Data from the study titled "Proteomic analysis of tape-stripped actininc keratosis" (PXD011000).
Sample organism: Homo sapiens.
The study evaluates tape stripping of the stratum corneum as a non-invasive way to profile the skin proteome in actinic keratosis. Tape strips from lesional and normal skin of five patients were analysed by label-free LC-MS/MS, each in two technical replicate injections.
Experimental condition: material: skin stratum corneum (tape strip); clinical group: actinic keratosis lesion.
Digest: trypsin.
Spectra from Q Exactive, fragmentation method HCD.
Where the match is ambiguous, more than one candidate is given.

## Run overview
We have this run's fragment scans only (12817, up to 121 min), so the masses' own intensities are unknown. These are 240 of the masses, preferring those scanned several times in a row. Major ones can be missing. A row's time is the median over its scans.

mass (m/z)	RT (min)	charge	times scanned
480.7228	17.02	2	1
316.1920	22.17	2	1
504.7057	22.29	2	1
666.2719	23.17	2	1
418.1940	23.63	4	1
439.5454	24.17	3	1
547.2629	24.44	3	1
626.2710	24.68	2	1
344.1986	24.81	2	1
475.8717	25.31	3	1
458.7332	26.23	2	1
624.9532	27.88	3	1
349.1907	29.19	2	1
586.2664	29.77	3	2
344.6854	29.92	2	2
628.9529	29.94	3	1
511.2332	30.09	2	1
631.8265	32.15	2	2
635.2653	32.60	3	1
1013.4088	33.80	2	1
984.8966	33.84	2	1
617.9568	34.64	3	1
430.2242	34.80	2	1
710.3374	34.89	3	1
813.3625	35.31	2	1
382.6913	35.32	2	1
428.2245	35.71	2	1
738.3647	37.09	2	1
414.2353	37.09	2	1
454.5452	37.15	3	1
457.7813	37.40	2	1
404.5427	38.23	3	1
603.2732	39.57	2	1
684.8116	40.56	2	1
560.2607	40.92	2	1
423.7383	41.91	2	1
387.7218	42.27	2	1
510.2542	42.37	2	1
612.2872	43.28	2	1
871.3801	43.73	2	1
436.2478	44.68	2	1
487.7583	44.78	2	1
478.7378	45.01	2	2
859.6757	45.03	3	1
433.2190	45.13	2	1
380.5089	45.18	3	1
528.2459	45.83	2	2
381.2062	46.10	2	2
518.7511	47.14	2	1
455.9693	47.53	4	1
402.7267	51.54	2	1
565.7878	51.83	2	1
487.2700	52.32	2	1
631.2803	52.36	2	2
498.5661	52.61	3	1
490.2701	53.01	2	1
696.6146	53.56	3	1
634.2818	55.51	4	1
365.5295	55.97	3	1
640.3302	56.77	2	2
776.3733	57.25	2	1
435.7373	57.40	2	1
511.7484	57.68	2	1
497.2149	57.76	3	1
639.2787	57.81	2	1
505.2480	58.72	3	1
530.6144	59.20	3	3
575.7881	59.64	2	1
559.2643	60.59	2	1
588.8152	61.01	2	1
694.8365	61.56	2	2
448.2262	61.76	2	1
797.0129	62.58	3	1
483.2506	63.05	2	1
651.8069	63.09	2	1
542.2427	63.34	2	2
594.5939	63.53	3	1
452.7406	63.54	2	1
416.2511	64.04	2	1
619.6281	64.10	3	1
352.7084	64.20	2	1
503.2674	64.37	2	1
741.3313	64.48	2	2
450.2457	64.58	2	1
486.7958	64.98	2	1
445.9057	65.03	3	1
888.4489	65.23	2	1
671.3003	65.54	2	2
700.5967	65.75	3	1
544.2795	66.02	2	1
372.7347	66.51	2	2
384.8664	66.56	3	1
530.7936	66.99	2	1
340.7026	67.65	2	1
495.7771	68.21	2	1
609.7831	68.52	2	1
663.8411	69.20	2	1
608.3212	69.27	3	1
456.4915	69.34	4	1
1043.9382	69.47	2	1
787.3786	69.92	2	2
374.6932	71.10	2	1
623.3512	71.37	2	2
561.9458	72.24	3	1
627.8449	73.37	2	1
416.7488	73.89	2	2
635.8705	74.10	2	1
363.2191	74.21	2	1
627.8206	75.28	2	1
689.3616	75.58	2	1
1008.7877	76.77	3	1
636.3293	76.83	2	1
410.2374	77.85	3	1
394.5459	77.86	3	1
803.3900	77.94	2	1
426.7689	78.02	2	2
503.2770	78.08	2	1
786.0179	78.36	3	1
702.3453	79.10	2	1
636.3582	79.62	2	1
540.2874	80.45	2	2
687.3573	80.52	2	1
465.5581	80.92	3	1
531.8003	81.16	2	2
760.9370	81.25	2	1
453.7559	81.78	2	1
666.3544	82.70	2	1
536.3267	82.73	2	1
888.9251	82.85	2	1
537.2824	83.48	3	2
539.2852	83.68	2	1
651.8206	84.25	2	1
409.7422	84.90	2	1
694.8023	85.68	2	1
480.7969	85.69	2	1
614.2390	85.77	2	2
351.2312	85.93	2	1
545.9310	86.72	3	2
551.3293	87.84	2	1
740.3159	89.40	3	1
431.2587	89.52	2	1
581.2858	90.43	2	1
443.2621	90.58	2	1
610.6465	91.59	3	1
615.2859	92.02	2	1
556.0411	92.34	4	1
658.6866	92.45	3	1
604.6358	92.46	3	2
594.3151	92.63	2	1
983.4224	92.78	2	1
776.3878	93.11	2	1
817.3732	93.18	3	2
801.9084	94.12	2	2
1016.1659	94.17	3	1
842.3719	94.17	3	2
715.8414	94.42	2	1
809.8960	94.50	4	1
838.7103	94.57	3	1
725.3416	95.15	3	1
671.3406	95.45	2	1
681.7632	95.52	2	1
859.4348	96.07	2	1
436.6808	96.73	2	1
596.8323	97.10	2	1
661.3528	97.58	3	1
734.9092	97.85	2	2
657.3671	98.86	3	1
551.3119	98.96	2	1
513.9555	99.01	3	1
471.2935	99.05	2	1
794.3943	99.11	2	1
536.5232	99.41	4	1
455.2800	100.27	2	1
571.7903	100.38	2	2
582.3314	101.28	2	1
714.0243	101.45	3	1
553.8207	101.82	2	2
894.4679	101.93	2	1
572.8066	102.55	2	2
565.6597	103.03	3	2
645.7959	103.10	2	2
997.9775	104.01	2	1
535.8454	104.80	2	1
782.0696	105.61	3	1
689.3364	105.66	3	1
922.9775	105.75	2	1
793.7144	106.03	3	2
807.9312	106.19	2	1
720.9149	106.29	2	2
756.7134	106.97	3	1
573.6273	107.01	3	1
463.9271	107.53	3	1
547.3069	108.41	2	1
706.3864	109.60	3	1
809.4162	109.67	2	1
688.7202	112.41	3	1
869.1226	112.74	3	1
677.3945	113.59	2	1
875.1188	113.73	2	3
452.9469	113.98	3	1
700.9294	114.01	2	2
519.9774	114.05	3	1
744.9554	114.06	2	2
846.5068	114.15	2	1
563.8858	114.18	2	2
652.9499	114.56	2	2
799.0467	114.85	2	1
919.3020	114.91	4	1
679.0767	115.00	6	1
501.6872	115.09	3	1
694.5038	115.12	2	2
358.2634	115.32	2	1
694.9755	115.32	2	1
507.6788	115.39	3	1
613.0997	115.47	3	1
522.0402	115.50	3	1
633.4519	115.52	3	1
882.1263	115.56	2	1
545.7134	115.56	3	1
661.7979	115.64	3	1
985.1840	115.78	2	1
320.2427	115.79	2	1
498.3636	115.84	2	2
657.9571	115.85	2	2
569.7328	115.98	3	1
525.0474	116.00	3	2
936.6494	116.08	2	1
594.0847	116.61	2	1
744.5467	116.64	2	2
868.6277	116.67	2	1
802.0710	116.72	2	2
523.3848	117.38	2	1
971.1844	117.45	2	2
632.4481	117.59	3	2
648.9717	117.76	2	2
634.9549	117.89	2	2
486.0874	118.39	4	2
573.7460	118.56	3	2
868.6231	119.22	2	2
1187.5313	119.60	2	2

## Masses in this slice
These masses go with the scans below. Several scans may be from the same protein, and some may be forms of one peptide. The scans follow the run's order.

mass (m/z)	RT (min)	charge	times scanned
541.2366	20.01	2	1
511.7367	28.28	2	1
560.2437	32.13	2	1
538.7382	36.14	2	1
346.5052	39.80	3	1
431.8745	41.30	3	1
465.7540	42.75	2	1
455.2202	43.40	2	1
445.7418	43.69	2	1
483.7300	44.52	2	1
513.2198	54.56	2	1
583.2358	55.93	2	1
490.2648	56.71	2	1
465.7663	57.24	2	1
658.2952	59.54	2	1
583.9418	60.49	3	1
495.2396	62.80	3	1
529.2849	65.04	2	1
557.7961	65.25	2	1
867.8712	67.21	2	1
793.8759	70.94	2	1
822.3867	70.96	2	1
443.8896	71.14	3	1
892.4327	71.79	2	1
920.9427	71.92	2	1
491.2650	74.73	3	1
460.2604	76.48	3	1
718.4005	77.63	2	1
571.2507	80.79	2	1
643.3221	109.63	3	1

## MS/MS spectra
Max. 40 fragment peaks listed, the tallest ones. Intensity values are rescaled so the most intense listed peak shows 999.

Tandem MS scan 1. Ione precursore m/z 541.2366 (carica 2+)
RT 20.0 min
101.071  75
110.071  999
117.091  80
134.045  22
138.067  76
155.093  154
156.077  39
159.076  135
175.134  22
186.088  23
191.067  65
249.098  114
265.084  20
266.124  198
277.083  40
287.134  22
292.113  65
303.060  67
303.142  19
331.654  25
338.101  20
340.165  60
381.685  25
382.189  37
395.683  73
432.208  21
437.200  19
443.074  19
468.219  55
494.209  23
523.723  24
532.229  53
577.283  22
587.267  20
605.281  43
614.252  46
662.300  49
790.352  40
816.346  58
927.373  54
Annotated peaks:
  134.045 y1
  191.067 y2
  292.113 y3
  614.252 y6
  816.346 y8
  266.124 b2
  468.219 b4
  605.281 b5
  303.142 b5++
  662.300 b6
  331.654 b6++
  790.352 b7
  395.683 b7++
  927.373 y9-NH3
  249.098 b2-NH3
  587.267 b5-H2O
  437.200 b8-H2O++
  577.283 a5
  532.229 precursor-H2O++
  159.076 TG internal
  186.088 GQ internal
  287.134 GQT internal
  101.071 imm Q
  110.071 imm H
Suggested sequence: HQTTHGQTGD (prob. 99%)

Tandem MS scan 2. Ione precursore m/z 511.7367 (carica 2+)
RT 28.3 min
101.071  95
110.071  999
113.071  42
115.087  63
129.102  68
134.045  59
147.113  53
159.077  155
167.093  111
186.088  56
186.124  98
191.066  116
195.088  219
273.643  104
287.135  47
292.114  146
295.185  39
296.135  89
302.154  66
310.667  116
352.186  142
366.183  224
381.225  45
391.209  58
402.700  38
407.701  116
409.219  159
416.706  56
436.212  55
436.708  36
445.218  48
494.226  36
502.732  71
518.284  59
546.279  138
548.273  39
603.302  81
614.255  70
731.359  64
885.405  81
Annotated peaks:
  134.045 y1
  191.066 y2
  292.114 y3
  614.255 y6
  885.405 y9
  195.088 b2
  296.135 b3
  409.219 b4
  546.279 b5
  273.643 b5++
  603.302 b6
  302.154 b6++
  731.359 b7
  366.183 b7++
  416.706 b8++
  445.218 b9++
  391.209 b4-H2O
  407.701 b8-H2O++
  436.212 b9-H2O++
  436.708 b9-NH3++
  167.093 a2
  381.225 a4
  518.284 a5
  502.732 precursor-H2O++
  159.077 GT internal
  186.088 GQ internal
  287.135 GQT internal
  101.071 imm Q
  110.071 imm H
Suggested sequence: HGTIHGQTGD (prob. 99%)

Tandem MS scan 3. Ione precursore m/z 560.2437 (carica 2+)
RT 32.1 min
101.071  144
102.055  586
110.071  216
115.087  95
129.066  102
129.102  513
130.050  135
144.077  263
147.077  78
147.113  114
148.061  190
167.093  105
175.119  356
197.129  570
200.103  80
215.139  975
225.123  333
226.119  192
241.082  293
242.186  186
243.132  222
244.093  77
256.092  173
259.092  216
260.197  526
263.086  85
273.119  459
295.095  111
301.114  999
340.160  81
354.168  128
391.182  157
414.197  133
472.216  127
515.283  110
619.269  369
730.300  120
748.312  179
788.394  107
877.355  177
Annotated peaks:
  148.061 y1
  263.086 y2
  391.182 y3
  619.269 y6
  748.312 y7
  877.355 y8
  243.132 b2
  130.050 y1-H2O
  730.300 y7-H2O
  225.123 b2-H2O
  354.168 b3-H2O
  102.055 a1
  215.139 a2
  244.093 EGG internal
Suggested sequence: ELEEGGNKDE (prob. 99%)

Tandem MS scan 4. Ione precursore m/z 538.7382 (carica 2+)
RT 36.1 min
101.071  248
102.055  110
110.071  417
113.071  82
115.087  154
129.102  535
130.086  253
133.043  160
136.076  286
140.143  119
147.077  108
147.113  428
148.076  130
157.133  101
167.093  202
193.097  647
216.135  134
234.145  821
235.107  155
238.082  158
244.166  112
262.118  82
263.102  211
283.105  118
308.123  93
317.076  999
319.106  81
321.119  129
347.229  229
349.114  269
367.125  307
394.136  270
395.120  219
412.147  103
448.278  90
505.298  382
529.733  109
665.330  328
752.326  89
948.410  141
Annotated peaks:
  147.113 y1
  234.145 y2
  347.229 y3
  448.278 y4
  505.298 y5
  665.330 y6
  948.410 y9
  283.105 b3
  412.147 b4
  129.102 y1-H2O
  130.086 y1-NH3
  216.135 y2-H2O
  394.136 b4-H2O
  395.120 b4-NH3
  101.071 a1
  529.733 precursor-H2O++
  319.106 C[Carbamidomethyl]GT internal
  102.055 imm E
  133.043 imm C(cam)
Suggested sequence: QD[Dehydrated]GEC[Carbamidomethyl]GTLSK (prob. 65%); QDGE[Dehydrated]C[Carbamidomethyl]GTLSK (prob. 25%)
Localization is not certain.

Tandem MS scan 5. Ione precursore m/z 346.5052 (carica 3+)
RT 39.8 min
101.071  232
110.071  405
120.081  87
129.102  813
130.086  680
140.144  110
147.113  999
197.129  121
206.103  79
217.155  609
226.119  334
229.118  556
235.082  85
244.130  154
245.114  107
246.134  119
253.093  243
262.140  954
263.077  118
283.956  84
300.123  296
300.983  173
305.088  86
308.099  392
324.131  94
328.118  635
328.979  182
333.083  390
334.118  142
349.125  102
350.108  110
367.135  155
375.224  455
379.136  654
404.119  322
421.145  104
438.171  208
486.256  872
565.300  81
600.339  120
Annotated peaks:
  147.113 y1
  262.140 y2
  375.224 y3
  600.339 y5
  367.135 b3
  438.171 b4
  129.102 y1-H2O
  130.086 y1-NH3
  244.130 y2-H2O
  245.114 y2-NH3
  486.256 y4-NH3
  349.125 b3-H2O
  350.108 b3-NH3
  421.145 b4-NH3
  226.119 PQ internal
  229.118 ID internal
  253.093 DH internal
  324.131 DHA internal
  101.071 imm Q
  110.071 imm H
Suggested sequence: NDHAPQIDK (prob. 99%)

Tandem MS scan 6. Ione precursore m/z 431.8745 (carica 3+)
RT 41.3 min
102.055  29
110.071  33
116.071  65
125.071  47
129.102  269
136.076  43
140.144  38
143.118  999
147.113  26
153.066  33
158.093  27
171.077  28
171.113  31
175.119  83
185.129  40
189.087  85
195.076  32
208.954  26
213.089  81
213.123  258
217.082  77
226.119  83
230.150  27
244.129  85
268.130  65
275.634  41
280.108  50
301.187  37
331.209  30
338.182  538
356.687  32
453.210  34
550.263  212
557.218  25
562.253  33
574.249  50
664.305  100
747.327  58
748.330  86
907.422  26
Annotated peaks:
  175.119 y1
  338.182 y2
  453.210 y3
  550.263 y4
  275.634 y4++
  664.305 y5
  907.422 y7
  562.253 y9++
  171.113 b1
  158.093 y1-NH3
  143.118 a1
  230.150 a2
  189.087 SE-CO internal
  213.089 PD internal
  217.082 SE internal
  244.129 DK internal
  102.055 imm E
  136.076 imm Y
Suggested sequence: [Carbamidomethyl]-ISEDKNPDYR (prob. 90%)

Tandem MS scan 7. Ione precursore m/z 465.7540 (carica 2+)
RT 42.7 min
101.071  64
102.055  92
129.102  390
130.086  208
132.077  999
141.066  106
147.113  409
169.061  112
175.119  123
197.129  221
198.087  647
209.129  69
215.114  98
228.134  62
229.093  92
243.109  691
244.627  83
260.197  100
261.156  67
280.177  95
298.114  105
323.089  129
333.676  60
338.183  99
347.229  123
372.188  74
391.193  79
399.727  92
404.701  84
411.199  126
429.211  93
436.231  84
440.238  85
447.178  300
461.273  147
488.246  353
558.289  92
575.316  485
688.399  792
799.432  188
Annotated peaks:
  147.113 y1
  260.197 y2
  347.229 y3
  461.273 y4
  575.316 y5
  688.399 y6
  243.109 b2
  129.102 y1-H2O
  130.086 y1-NH3
  558.289 y5-NH3
  799.432 y7-NH3
  399.727 y7-H2O++
  338.183 b3-H2O
  215.114 a2
  228.134 IN internal
  229.093 NN internal
  429.211 INNS internal
  101.071 imm Q
Suggested sequence: [Carbamidomethyl]-GQINNSIK (prob. 75%); none of these (prob. 25%)

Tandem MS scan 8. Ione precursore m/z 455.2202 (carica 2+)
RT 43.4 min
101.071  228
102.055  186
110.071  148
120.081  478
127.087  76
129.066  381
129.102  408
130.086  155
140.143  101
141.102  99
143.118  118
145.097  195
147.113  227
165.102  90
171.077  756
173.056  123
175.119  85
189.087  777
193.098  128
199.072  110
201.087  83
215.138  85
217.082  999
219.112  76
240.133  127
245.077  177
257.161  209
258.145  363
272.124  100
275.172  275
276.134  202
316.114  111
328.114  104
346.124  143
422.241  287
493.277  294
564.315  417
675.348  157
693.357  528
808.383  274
Annotated peaks:
  147.113 y1
  275.172 y2
  422.241 y3
  493.277 y4
  564.315 y5
  693.357 y6
  808.383 y7
  217.082 b2
  346.124 b3
  129.102 y1-H2O
  130.086 y1-NH3
  257.161 y2-H2O
  258.145 y2-NH3
  675.348 y6-H2O
  199.072 b2-H2O
  328.114 b3-H2O
  189.087 a2
  201.087 EA internal
  219.112 AF internal
  245.077 DE internal
  272.124 EAA internal
  276.134 FQ internal
  316.114 DEA internal
  101.071 imm Q
  102.055 imm E
  120.081 imm F
Suggested sequence: TDEAAFQK (prob. 99%)

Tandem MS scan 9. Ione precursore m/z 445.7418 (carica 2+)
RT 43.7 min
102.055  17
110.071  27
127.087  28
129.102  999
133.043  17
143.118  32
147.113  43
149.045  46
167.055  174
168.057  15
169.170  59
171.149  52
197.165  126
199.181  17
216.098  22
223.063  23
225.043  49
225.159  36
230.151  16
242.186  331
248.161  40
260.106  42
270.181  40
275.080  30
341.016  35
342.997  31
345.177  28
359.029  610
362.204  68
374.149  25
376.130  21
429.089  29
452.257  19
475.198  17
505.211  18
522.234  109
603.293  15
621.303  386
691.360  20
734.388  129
Annotated peaks:
  147.113 y1
  248.161 y2
  362.204 y3
  522.234 y4
  621.303 y5
  734.388 y6
  270.181 b2
  230.151 y2-H2O
  345.177 y3-NH3
  505.211 y4-NH3
  603.293 y5-H2O
  129.102 a1
  242.186 a2
  216.098 NT internal
  260.106 VC[Carbamidomethyl] internal
  275.080 C[Carbamidomethyl]N internal
  374.149 VC[Carbamidomethyl]N internal
  376.130 C[Carbamidomethyl]NT internal
  475.198 VC[Carbamidomethyl]NT internal
  133.043 imm C(cam)
Suggested sequence: [Carbamidomethyl]-VIVC[Carbamidomethyl]NTK (prob. 85%); none of these (prob. 15%)

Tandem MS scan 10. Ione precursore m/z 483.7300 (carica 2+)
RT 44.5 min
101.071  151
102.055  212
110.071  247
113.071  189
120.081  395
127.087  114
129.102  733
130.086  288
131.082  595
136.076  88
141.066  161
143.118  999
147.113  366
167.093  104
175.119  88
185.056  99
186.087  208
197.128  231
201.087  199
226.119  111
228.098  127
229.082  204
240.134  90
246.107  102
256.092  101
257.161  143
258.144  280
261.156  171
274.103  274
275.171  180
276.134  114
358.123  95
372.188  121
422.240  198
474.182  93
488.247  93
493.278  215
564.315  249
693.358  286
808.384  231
Against scan 8, this peptide measures about 57.02 Da heavier. The peaks in common include scan 8's y1, y2, y3, y4, y5, y6 and y7. Moved by the same mass: scan 8's b2 to 274.103.
Annotated peaks:
  147.113 y1
  275.171 y2
  422.240 y3
  493.278 y4
  564.315 y5
  693.358 y6
  808.384 y7
  274.103 b2
  474.182 b4
  129.102 y1-H2O
  130.086 y1-NH3
  257.161 y2-H2O
  258.144 y2-NH3
  256.092 b2-H2O
  131.082 a1
  246.107 a2
  201.087 EA internal
  276.134 FQ internal
  101.071 imm Q
  102.055 imm E
  120.081 imm F
Suggested sequence: [Carbamidomethyl]-TDEAAFQK (prob. 90%)

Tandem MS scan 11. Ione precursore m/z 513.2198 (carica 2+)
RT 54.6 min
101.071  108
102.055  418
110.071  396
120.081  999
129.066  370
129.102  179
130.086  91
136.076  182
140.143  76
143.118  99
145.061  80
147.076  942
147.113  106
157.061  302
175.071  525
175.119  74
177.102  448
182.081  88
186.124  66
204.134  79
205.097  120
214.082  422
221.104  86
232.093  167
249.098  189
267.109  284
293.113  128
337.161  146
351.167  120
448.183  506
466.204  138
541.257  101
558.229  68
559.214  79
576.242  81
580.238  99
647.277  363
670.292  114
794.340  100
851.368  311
Annotated peaks:
  182.081 y1
  448.183 y3
  576.242 y4
  647.277 y5
  794.340 y6
  851.368 y7
  175.071 b2
  232.093 b3
  293.113 y2-H2O
  558.229 y4-H2O
  559.214 y4-NH3
  157.061 b2-H2O
  214.082 b3-H2O
  147.076 a2
  145.061 SG internal
  177.102 GF-CO internal
  205.097 GF internal
  249.098 HE-H2O internal
  267.109 HE internal
  337.161 AQH internal
  466.204 AQHE internal
  101.071 imm Q
  102.055 imm E
  110.071 imm H
  120.081 imm F
  136.076 imm Y
Suggested sequence: SSGFAQHEY (prob. 99%)

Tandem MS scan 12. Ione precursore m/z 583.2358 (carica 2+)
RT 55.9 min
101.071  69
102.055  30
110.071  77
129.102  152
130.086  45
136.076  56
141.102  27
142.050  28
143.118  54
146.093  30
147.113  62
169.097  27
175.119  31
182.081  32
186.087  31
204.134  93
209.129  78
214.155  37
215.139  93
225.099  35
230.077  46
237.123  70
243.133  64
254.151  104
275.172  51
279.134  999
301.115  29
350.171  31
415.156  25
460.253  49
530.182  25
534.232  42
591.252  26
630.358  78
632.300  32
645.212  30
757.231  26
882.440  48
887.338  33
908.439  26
Annotated peaks:
  182.081 y1
  279.134 y2
  350.171 y3
  243.133 b2
  887.338 b8
  215.139 a2
  141.102 AP-CO internal
  169.097 AP internal
  186.087 NA internal
  230.077 DN internal
  301.115 DNA internal
  415.156 NDNA internal
  102.055 imm E
  136.076 imm Y
Suggested sequence: IEDDNDNAPY (prob. 60%); none of these (prob. 40%)

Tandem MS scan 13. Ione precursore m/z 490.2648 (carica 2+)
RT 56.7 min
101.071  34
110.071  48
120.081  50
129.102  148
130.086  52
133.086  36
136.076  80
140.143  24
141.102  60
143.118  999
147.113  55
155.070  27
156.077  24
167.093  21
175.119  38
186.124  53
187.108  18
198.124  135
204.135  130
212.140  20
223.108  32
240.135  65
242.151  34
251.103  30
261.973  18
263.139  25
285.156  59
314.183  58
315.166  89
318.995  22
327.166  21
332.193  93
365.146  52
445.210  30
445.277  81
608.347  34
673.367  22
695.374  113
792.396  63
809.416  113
Annotated peaks:
  147.113 y1
  204.135 y2
  332.193 y3
  445.277 y4
  695.374 y6
  809.416 y7
  285.156 b2
  129.102 y1-H2O
  130.086 y1-NH3
  186.124 y2-H2O
  187.108 y2-NH3
  314.183 y3-H2O
  315.166 y3-NH3
  792.396 y7-NH3
  143.118 a1
  223.108 SY-CO internal
  242.151 IQ internal
  251.103 SY internal
  365.146 NSY internal
  101.071 imm Q
  136.076 imm Y
Suggested sequence: [Carbamidomethyl]-LNSYIQGK (prob. 90%)

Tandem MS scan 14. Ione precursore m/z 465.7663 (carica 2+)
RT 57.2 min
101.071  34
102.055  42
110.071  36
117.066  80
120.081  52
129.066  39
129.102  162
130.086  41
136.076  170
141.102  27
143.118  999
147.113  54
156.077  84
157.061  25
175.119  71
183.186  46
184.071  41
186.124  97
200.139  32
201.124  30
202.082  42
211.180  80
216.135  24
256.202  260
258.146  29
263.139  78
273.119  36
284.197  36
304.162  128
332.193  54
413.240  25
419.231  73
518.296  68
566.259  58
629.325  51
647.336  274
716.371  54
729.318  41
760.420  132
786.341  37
Annotated peaks:
  147.113 y1
  332.193 y3
  518.296 y5
  647.336 y6
  760.420 y7
  284.197 b2
  413.240 b3
  129.102 y1-H2O
  130.086 y1-NH3
  258.146 y2-NH3
  629.325 y6-H2O
  143.118 a1
  256.202 a2
  273.119 SGQ internal
  101.071 imm Q
  102.055 imm E
Suggested sequence: [Carbamidomethyl]-IIEVSGQK (prob. 85%); none of these (prob. 15%)

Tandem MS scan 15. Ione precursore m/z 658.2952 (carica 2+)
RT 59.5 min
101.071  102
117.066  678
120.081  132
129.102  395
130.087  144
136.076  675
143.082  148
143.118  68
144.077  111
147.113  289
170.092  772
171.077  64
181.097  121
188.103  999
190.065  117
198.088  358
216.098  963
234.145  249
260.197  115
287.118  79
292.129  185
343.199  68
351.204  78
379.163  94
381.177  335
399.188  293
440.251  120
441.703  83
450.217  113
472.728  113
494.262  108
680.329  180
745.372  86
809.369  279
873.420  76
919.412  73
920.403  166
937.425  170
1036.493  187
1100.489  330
Annotated peaks:
  147.113 y1
  234.145 y2
  680.329 y6
  809.369 y7
  937.425 y8
  1100.489 y9
  216.098 b2
  379.163 b3
  129.102 y1-H2O
  130.087 y1-NH3
  745.372 y7-CH4SO
  919.412 y8-H2O
  920.403 y8-NH3
  1036.493 y9-CH4SO
  198.088 b2-H2O
  117.066 a1
  188.103 a2
  292.129 YQ internal
  101.071 imm Q
  136.076 imm Y
Suggested sequence: [Carbamidomethyl]-SAYQEAM[Oxidation]DISK (prob. 70%); none of these (prob. 30%)

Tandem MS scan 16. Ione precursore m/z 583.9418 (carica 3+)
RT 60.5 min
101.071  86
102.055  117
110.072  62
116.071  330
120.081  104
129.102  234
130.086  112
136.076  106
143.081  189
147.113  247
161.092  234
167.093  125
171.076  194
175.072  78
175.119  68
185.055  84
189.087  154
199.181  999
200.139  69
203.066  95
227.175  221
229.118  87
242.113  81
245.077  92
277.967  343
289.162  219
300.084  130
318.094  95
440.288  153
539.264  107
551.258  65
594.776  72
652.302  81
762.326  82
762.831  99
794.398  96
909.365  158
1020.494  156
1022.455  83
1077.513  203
Annotated peaks:
  147.113 y1
  440.288 y4
  794.398 y6
  1020.494 y8
  1077.513 y9
  539.264 y9++
  762.326 y13++
  227.175 b2
  129.102 y1-H2O
  130.086 y1-NH3
  594.776 y10-H2O++
  199.181 a2
  175.072 DS-CO internal
  185.055 DS-H2O internal
  203.066 DS internal
  229.118 ID internal
  245.077 DE internal
  300.084 DSD-H2O internal
  318.094 DSD internal
  102.055 imm E
  110.072 imm H
  762.831 y13++ isotope
Suggested sequence: IIDSDEGPEC[Carbamidomethyl]H[Carbamidomethyl]PPVK (prob. 40%); none of these (prob. 60%)

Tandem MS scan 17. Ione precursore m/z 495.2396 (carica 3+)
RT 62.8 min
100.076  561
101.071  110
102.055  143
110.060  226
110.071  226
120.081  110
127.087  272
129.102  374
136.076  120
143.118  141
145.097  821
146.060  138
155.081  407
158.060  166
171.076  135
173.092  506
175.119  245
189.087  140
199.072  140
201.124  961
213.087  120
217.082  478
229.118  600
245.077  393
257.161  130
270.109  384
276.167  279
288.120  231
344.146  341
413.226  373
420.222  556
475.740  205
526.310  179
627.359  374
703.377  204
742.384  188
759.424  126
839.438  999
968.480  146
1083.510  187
Annotated peaks:
  175.119 y1
  276.167 y2
  413.226 y3
  526.310 y4
  627.359 y5
  742.384 y6
  839.438 y7
  420.222 y7++
  968.480 y8
  1083.510 y9
  173.092 b2
  288.120 b3
  475.740 y8-H2O++
  155.081 b2-H2O
  270.109 b3-H2O
  145.097 a2
  189.087 TD-CO internal
  199.072 TD-H2O internal
  201.124 DL-CO internal
  213.087 PD internal
  217.082 TD internal
  229.118 DL internal
  245.077 DE internal
  344.146 DLD internal
  102.055 imm E
  110.071 imm H
Suggested sequence: ATDLDEPDTLHTR (prob. 99%)

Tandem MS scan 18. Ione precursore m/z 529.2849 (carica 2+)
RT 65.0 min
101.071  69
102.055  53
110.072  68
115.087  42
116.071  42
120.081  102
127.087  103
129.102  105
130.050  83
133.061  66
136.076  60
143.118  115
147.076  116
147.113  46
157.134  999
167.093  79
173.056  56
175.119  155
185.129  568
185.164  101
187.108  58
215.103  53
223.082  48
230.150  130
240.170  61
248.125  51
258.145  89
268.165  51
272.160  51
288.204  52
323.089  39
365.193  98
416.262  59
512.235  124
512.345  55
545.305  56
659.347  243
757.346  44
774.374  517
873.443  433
Annotated peaks:
  175.119 y1
  288.204 y2
  416.262 y3
  545.305 y4
  659.347 y5
  774.374 y6
  873.443 y7
  185.129 b2
  757.346 y6-NH3
  157.134 a2
  187.108 VD-CO internal
  215.103 VD internal
  101.071 imm Q
  102.055 imm E
Suggested sequence: ALVDNEQLR (prob. 99%)

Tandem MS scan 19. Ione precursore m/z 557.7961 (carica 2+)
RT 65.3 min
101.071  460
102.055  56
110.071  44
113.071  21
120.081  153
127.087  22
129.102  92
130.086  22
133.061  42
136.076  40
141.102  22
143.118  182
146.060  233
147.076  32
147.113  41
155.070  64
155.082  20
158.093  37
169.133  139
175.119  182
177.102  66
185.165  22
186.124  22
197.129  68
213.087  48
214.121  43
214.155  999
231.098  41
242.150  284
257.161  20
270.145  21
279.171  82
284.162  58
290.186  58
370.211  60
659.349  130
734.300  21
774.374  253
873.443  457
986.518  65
Relative to scan 18, this peptide measures about 57.02 Da heavier. Shared peaks include that scan's y1, y5, y6 and y7. Moved by the same mass: scan 18's b2 to 242.150.
Annotated peaks:
  175.119 y1
  659.349 y5
  774.374 y6
  873.443 y7
  986.518 y8
  242.150 b2
  158.093 y1-NH3
  101.071 a1
  214.155 a2
  102.055 imm E
Suggested sequence: [Carbamidomethyl]-ALVDNEQLR (prob. 80%); none of these (prob. 20%)

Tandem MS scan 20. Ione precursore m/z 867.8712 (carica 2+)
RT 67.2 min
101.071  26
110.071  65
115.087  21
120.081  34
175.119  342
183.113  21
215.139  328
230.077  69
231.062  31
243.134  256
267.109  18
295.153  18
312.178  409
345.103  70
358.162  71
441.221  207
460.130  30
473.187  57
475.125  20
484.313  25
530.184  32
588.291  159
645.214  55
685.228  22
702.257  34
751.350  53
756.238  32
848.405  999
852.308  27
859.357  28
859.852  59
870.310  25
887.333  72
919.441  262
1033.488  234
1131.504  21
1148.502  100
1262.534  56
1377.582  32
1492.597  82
Annotated peaks:
  175.119 y1
  312.178 y2
  441.221 y3
  588.291 y4
  751.350 y5
  848.405 y6
  919.441 y7
  1033.488 y8
  1148.502 y9
  1377.582 y11
  1492.597 y12
  243.134 b2
  358.162 b3
  473.187 b4
  702.257 b6
  887.333 b8
  295.153 y2-NH3
  685.228 b6-NH3
  870.310 b8-NH3
  215.139 a2
  859.357 precursor-NH3++
  230.077 DN internal
  231.062 DD internal
  267.109 EH internal
  345.103 DDN internal
  460.130 DDND internal
  110.071 imm H
  120.081 imm F
Suggested sequence: IEDDNDNAPYFEHR (prob. 99%)

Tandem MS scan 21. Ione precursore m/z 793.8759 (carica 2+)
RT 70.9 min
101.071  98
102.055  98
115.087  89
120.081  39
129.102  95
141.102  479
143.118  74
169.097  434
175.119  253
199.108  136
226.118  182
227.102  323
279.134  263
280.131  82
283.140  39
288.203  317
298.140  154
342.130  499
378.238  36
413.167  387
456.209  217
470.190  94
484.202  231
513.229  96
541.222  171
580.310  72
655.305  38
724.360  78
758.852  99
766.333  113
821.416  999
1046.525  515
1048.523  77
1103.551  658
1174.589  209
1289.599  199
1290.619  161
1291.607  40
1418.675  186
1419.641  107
Annotated peaks:
  175.119 y1
  288.203 y2
  580.310 y4
  724.360 y6
  821.416 y7
  1046.525 y9
  1103.551 y10
  1174.589 y11
  1289.599 y12
  1418.675 y13
  169.097 b2
  298.140 b3
  413.167 b4
  484.202 b5
  541.222 b6
  766.333 b8
  280.131 b3-H2O
  141.102 a2
  456.209 a5
  513.229 a6
  199.108 PE-CO internal
  226.118 PQ internal
  227.102 PE internal
  283.140 GPQ internal
  342.130 PED internal
  470.190 PEDAG internal
  101.071 imm Q
  102.055 imm E
Suggested sequence: APEDAGPQPGSYEIR (prob. 99%)

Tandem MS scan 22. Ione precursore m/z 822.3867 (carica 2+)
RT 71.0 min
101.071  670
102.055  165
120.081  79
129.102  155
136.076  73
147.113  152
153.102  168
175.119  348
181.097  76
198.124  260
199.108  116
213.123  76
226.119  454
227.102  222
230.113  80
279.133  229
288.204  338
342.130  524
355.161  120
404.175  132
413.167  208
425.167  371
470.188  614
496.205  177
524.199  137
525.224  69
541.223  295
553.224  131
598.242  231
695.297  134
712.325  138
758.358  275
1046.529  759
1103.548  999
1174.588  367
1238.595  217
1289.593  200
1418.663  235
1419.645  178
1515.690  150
Relative to scan 21, this peptide measures about 57.02 Da heavier. Shared peaks include that scan's y1, y2, y9, y10, y11, y12 and y13. Shifted by that mass: scan 21's b2 to 226.119, b3 to 355.161, b4 to 470.188, b5 to 541.223, b6 to 598.242.
Annotated peaks:
  175.119 y1
  288.204 y2
  1046.529 y9
  1103.548 y10
  1174.588 y11
  1289.593 y12
  1418.663 y13
  1515.690 y14
  758.358 y14++
  226.119 b2
  355.161 b3
  470.188 b4
  541.223 b5
  598.242 b6
  695.297 b7
  101.071 a1
  198.124 a2
  199.108 PE-CO internal
  227.102 PE internal
  342.130 PED internal
  413.167 PEDA internal
  102.055 imm E
  136.076 imm Y
Suggested sequence: [Carbamidomethyl]-APEDAGPQPGSYEIR (prob. 85%); none of these (prob. 15%)

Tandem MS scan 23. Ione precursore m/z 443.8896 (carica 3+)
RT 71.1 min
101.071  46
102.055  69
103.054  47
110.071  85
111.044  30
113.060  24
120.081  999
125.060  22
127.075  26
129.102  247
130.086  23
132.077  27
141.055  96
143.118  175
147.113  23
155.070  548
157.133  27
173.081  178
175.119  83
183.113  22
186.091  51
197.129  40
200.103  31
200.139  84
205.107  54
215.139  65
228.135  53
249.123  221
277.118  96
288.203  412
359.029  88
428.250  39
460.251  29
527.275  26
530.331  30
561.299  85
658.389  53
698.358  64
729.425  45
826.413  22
Annotated peaks:
  175.119 y1
  288.203 y2
  460.251 y4
  561.299 y5
  698.358 y6
  826.413 y7
  527.275 y9++
  277.118 b2
  249.123 a2
  200.139 IN-CO internal
  228.135 IN internal
  101.071 imm Q
  102.055 imm E
  110.071 imm H
  120.081 imm F
Suggested sequence: FEINQHTGDLR (prob. 99%)

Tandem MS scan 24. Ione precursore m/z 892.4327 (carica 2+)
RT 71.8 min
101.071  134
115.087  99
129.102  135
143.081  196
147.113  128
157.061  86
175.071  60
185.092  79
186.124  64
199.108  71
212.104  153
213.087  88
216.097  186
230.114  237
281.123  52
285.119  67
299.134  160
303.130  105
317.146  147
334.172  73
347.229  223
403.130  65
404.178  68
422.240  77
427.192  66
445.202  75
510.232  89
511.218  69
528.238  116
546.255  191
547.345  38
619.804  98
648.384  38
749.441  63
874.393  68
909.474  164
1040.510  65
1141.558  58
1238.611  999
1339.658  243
Annotated peaks:
  147.113 y1
  347.229 y3
  547.345 y5
  749.441 y7
  909.474 y8
  1040.510 y9
  1141.558 y10
  1238.611 y11
  619.804 y11++
  1339.658 y12
  143.081 b2
  230.114 b3
  317.146 b4
  445.202 b5
  546.255 b6
  129.102 y1-H2O
  212.104 b3-H2O
  299.134 b4-H2O
  427.192 b5-H2O
  528.238 b6-H2O
  115.087 a2
  157.061 SS-H2O internal
  175.071 SS internal
  199.108 TP internal
  216.097 SQ internal
  285.119 SSQ-H2O internal
  303.130 SSQ internal
  404.178 SSQT internal
  101.071 imm Q
Suggested sequence: AASSQTPTMC[Carbamidomethyl]TTTVTVK (prob. 99%)

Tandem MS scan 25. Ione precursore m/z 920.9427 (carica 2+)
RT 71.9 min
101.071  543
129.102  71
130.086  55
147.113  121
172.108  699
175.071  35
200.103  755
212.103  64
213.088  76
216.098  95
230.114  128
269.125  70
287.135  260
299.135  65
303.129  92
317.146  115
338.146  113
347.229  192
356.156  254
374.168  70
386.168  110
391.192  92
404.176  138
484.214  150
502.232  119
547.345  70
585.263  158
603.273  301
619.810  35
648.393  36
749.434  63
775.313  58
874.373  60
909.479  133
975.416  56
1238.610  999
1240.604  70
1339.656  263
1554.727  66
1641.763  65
Against scan 24, this peptide measures about 57.02 Da heavier. Recurring here: that scan's y1, y3, y5, y7, y8, y11, y11++ and y12. Shifted by that mass: scan 24's b2 to 200.103, b3 to 287.135, b4 to 374.168, b6 to 603.273.
Annotated peaks:
  147.113 y1
  347.229 y3
  547.345 y5
  648.393 y6
  749.434 y7
  909.479 y8
  1238.610 y11
  619.810 y11++
  1339.656 y12
  200.103 b2
  287.135 b3
  374.168 b4
  603.273 b6
  129.102 y1-H2O
  130.086 y1-NH3
  269.125 b3-H2O
  356.156 b4-H2O
  484.214 b5-H2O
  585.263 b6-H2O
  101.071 a1
  172.108 a2
  175.071 SS internal
  212.103 QT-H2O internal
  216.098 SQ internal
  230.114 QT internal
  299.135 SQT-H2O internal
  303.129 SSQ internal
  317.146 SQT internal
  404.176 SSQT internal
Suggested sequence: [Carbamidomethyl]-AASSQTPTMC[Carbamidomethyl]TTTVTVK (prob. 70%); none of these (prob. 30%)

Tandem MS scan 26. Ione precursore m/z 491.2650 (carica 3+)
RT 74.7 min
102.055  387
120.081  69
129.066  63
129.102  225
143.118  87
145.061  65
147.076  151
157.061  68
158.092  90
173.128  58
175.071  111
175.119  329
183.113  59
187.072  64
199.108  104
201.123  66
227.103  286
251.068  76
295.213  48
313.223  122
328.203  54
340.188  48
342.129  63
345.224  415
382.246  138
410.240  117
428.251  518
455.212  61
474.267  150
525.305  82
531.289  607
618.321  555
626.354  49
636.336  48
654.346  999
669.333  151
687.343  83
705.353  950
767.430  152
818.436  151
Annotated peaks:
  175.119 y1
  345.224 y3
  474.267 y4
  531.289 y5
  618.321 y6
  705.353 y7
  818.436 y8
  313.223 b3
  428.251 b4
  525.305 b5
  654.346 b6
  767.430 b7
  158.092 y1-NH3
  687.343 y7-H2O
  183.113 b2-NH3
  295.213 b3-H2O
  410.240 b4-H2O
  636.336 b6-H2O
  626.354 a6
  145.061 SG internal
  147.076 SS-CO internal
  157.061 SS-H2O internal
  173.128 IS-CO internal
  175.071 SS internal
  187.072 GE internal
  199.108 PE-CO internal
  201.123 IS internal
  227.103 PE internal
  340.188 PEI internal
  342.129 DPE internal
  455.212 LDPE internal
  102.055 imm E
Suggested sequence: KALDPEISSGEGLR (prob. 99%)

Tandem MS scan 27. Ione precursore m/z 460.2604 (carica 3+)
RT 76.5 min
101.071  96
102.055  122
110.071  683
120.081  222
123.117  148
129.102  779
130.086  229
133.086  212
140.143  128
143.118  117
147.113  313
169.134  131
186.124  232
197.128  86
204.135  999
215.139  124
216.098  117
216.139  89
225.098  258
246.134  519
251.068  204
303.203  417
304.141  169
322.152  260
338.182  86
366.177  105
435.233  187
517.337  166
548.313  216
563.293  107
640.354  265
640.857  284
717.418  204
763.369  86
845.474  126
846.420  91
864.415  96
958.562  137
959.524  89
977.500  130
Annotated peaks:
  147.113 y1
  204.135 y2
  303.203 y3
  517.337 y5
  717.418 y7
  845.474 y8
  958.562 y9
  548.313 y10++
  640.354 y12++
  197.128 b2
  129.102 y1-H2O
  130.086 y1-NH3
  186.124 y2-H2O
  169.134 a2
  215.139 TL internal
  225.098 SH internal
  304.141 PSH-H2O internal
  322.152 PSH internal
  338.182 SHL internal
  435.233 PSHL internal
  563.293 PSHLQ internal
  101.071 imm Q
  102.055 imm E
  110.071 imm H
  640.857 y12++ isotope
Suggested sequence: VPSHLQAETLVGK (prob. 99%)

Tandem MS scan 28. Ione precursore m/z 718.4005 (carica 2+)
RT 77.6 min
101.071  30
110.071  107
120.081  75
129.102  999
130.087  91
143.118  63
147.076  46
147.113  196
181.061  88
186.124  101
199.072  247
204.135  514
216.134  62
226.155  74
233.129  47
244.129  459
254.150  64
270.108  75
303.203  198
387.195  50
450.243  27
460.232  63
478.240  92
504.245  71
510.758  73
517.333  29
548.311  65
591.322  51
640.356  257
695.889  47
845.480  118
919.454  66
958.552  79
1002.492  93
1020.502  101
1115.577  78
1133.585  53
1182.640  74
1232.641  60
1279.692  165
Compared with scan 27, this peptide measures about 57.03 Da heavier. Recurring here: scan 27's y1, y2, y3, y5, y8, y9, y10++ and y12++. Moved by the same mass: scan 27's b2 to 254.150.
Annotated peaks:
  147.113 y1
  204.135 y2
  303.203 y3
  517.333 y5
  845.480 y8
  958.552 y9
  548.311 y10++
  1182.640 y11
  1279.692 y12
  640.356 y12++
  254.150 b2
  478.240 b4
  591.322 b5
  919.454 b8
  460.232 b8++
  1020.502 b9
  510.758 b9++
  1133.585 b10
  1232.641 b11
  130.087 y1-NH3
  186.124 y2-H2O
  387.195 b7-NH3++
  1002.492 b9-H2O
  1115.577 b10-H2O
  129.102 a1
  226.155 a2
  450.243 a4
  101.071 imm Q
  110.071 imm H
Suggested sequence: [Carbamidomethyl]-VPSHLQAETLVGK (prob. 55%); none of these (prob. 45%)

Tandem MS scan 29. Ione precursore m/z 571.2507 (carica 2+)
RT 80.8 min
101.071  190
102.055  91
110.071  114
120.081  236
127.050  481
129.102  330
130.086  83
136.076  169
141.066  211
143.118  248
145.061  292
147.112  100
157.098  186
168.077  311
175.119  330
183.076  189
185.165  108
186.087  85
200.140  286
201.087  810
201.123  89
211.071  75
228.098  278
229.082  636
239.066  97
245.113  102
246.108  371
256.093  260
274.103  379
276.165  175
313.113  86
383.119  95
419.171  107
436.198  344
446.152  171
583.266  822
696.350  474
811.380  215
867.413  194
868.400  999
Annotated peaks:
  175.119 y1
  276.165 y2
  436.198 y3
  583.266 y4
  696.350 y5
  811.380 y6
  868.400 y7
  274.103 b2
  446.152 b4
  419.171 y3-NH3
  256.093 b2-H2O
  313.113 b3-H2O
  145.061 a1
  246.108 a2
  120.081 imm F
Suggested sequence: [Carbamidomethyl]-DTGDIFC[Carbamidomethyl]TR (prob. 65%); D[Carbamidomethyl]TGDIFC[Carbamidomethyl]TR (prob. 5%); none of these (prob. 30%)
Localization is not certain.

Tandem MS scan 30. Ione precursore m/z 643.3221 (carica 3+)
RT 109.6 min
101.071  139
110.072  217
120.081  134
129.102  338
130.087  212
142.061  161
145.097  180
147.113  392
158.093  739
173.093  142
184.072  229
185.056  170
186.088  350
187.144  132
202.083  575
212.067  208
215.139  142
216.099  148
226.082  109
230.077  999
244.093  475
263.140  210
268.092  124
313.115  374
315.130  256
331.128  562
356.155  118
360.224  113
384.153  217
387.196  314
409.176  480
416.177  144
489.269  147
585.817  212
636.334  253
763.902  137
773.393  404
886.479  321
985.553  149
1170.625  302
Annotated peaks:
  147.113 y1
  360.224 y3
  489.269 y4
  636.334 y5
  773.393 y6
  387.196 y6++
  886.479 y7
  985.553 y8
  1170.625 y10
  585.817 y10++
  763.902 y13++
  230.077 b2
  331.128 b3
  129.102 y1-H2O
  130.087 y1-NH3
  212.067 b2-H2O
  313.115 b3-H2O
  384.153 b4-H2O
  202.083 a2
  145.097 TA-CO internal
  158.093 AN-CO internal
  173.093 TA internal
  186.088 AN internal
  216.099 NE-CO internal
  226.082 NE-H2O internal
  244.093 NE internal
  315.130 ANE internal
  416.177 TANE internal
  101.071 imm Q
  110.072 imm H
  120.081 imm F
Suggested sequence: [Carbamidomethyl]-GDTANEIGQVLHFENVK (prob. 75%); none of these (prob. 25%)

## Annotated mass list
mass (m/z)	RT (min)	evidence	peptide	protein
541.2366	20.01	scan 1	HQTTHGQTGD	FLG2
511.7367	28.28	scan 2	HGTIHGQTGD	FLG2
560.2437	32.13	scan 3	ELEEGGNKDE	WFDC12
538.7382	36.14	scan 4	QD[Dehydrated]GEC[Carbamidomethyl]GTLSK (site uncertain)	FLG2
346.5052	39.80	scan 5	NDHAPQIDK	DSC1
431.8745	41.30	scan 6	[Carbamidomethyl]-ISEDKNPDYR	JUP
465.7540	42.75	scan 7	[Carbamidomethyl]-GQINNSIK (uncertain)	SERPINB5, if the peptide is right
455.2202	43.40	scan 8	TDEAAFQK	S100A4
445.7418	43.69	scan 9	[Carbamidomethyl]-VIVC[Carbamidomethyl]NTK	LGALS3
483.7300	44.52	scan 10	[Carbamidomethyl]-TDEAAFQK	S100A4
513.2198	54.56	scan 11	SSGFAQHEY	FLG2
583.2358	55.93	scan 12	IEDDNDNAPY (uncertain)	DSC1, if the peptide is right
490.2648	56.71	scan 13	[Carbamidomethyl]-LNSYIQGK	HEBP2
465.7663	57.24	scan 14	[Carbamidomethyl]-IIEVSGQK	RAB14
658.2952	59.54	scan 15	[Carbamidomethyl]-SAYQEAM[Oxidation]DISK (uncertain)	SFN, if the peptide is right
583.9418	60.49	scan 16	IIDSDEGPEC[Carbamidomethyl]H[Carbamidomethyl]PPVK (only a guess)	DSC1, if the peptide is right
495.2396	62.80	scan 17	ATDLDEPDTLHTR	DSC1
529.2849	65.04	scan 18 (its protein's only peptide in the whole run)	ALVDNEQLR	HIP1R (rests on one peptide)
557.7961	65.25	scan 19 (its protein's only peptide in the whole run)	[Carbamidomethyl]-ALVDNEQLR (uncertain)	HIP1R, if the peptide is right (rests on one peptide)
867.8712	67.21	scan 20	IEDDNDNAPYFEHR	DSC1
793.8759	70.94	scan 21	APEDAGPQPGSYEIR	HEBP2
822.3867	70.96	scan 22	[Carbamidomethyl]-APEDAGPQPGSYEIR	HEBP2
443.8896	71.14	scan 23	FEINQHTGDLR	DSC1
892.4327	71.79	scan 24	AASSQTPTMC[Carbamidomethyl]TTTVTVK	DSC1
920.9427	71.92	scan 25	[Carbamidomethyl]-AASSQTPTMC[Carbamidomethyl]TTTVTVK (uncertain)	DSC1, if the peptide is right
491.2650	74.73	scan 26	KALDPEISSGEGLR	DSC1
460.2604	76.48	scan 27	VPSHLQAETLVGK	DSC1
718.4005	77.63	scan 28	[Carbamidomethyl]-VPSHLQAETLVGK (uncertain)	DSC1, if the peptide is right
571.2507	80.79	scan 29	[Carbamidomethyl]-DTGDIFC[Carbamidomethyl]TR (uncertain)	DSC1, if the peptide is right
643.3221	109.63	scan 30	[Carbamidomethyl]-GDTANEIGQVLHFENVK (uncertain)	SERPINB5, if the peptide is right

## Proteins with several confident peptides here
- Scans 1, 2, 4 and 11: 4 peptides of Filaggrin-2 (FLG2, Q5D862). These scans cover residues 21-30, 1138-1146, 1767-1776 and 1919-1928 of its 2391 residues.
- Scans 5, 17, 20, 23, 24, 26 and 27: 7 peptides of Desmocollin-1 (DSC1, Q08554). These scans cover residues 37-49, 232-245, 266-278, 445-461, 494-507, 518-528 and 571-579 of its 894 residues. Scans 12, 16, 25, 28 and 29 may belong here too.
- Scans 13, 21 and 22: 2 peptides of Heme-binding protein 2 (HEBP2, Q9Y5Z4). These scans cover residues 27-41 and 69-76 of its 205 residues.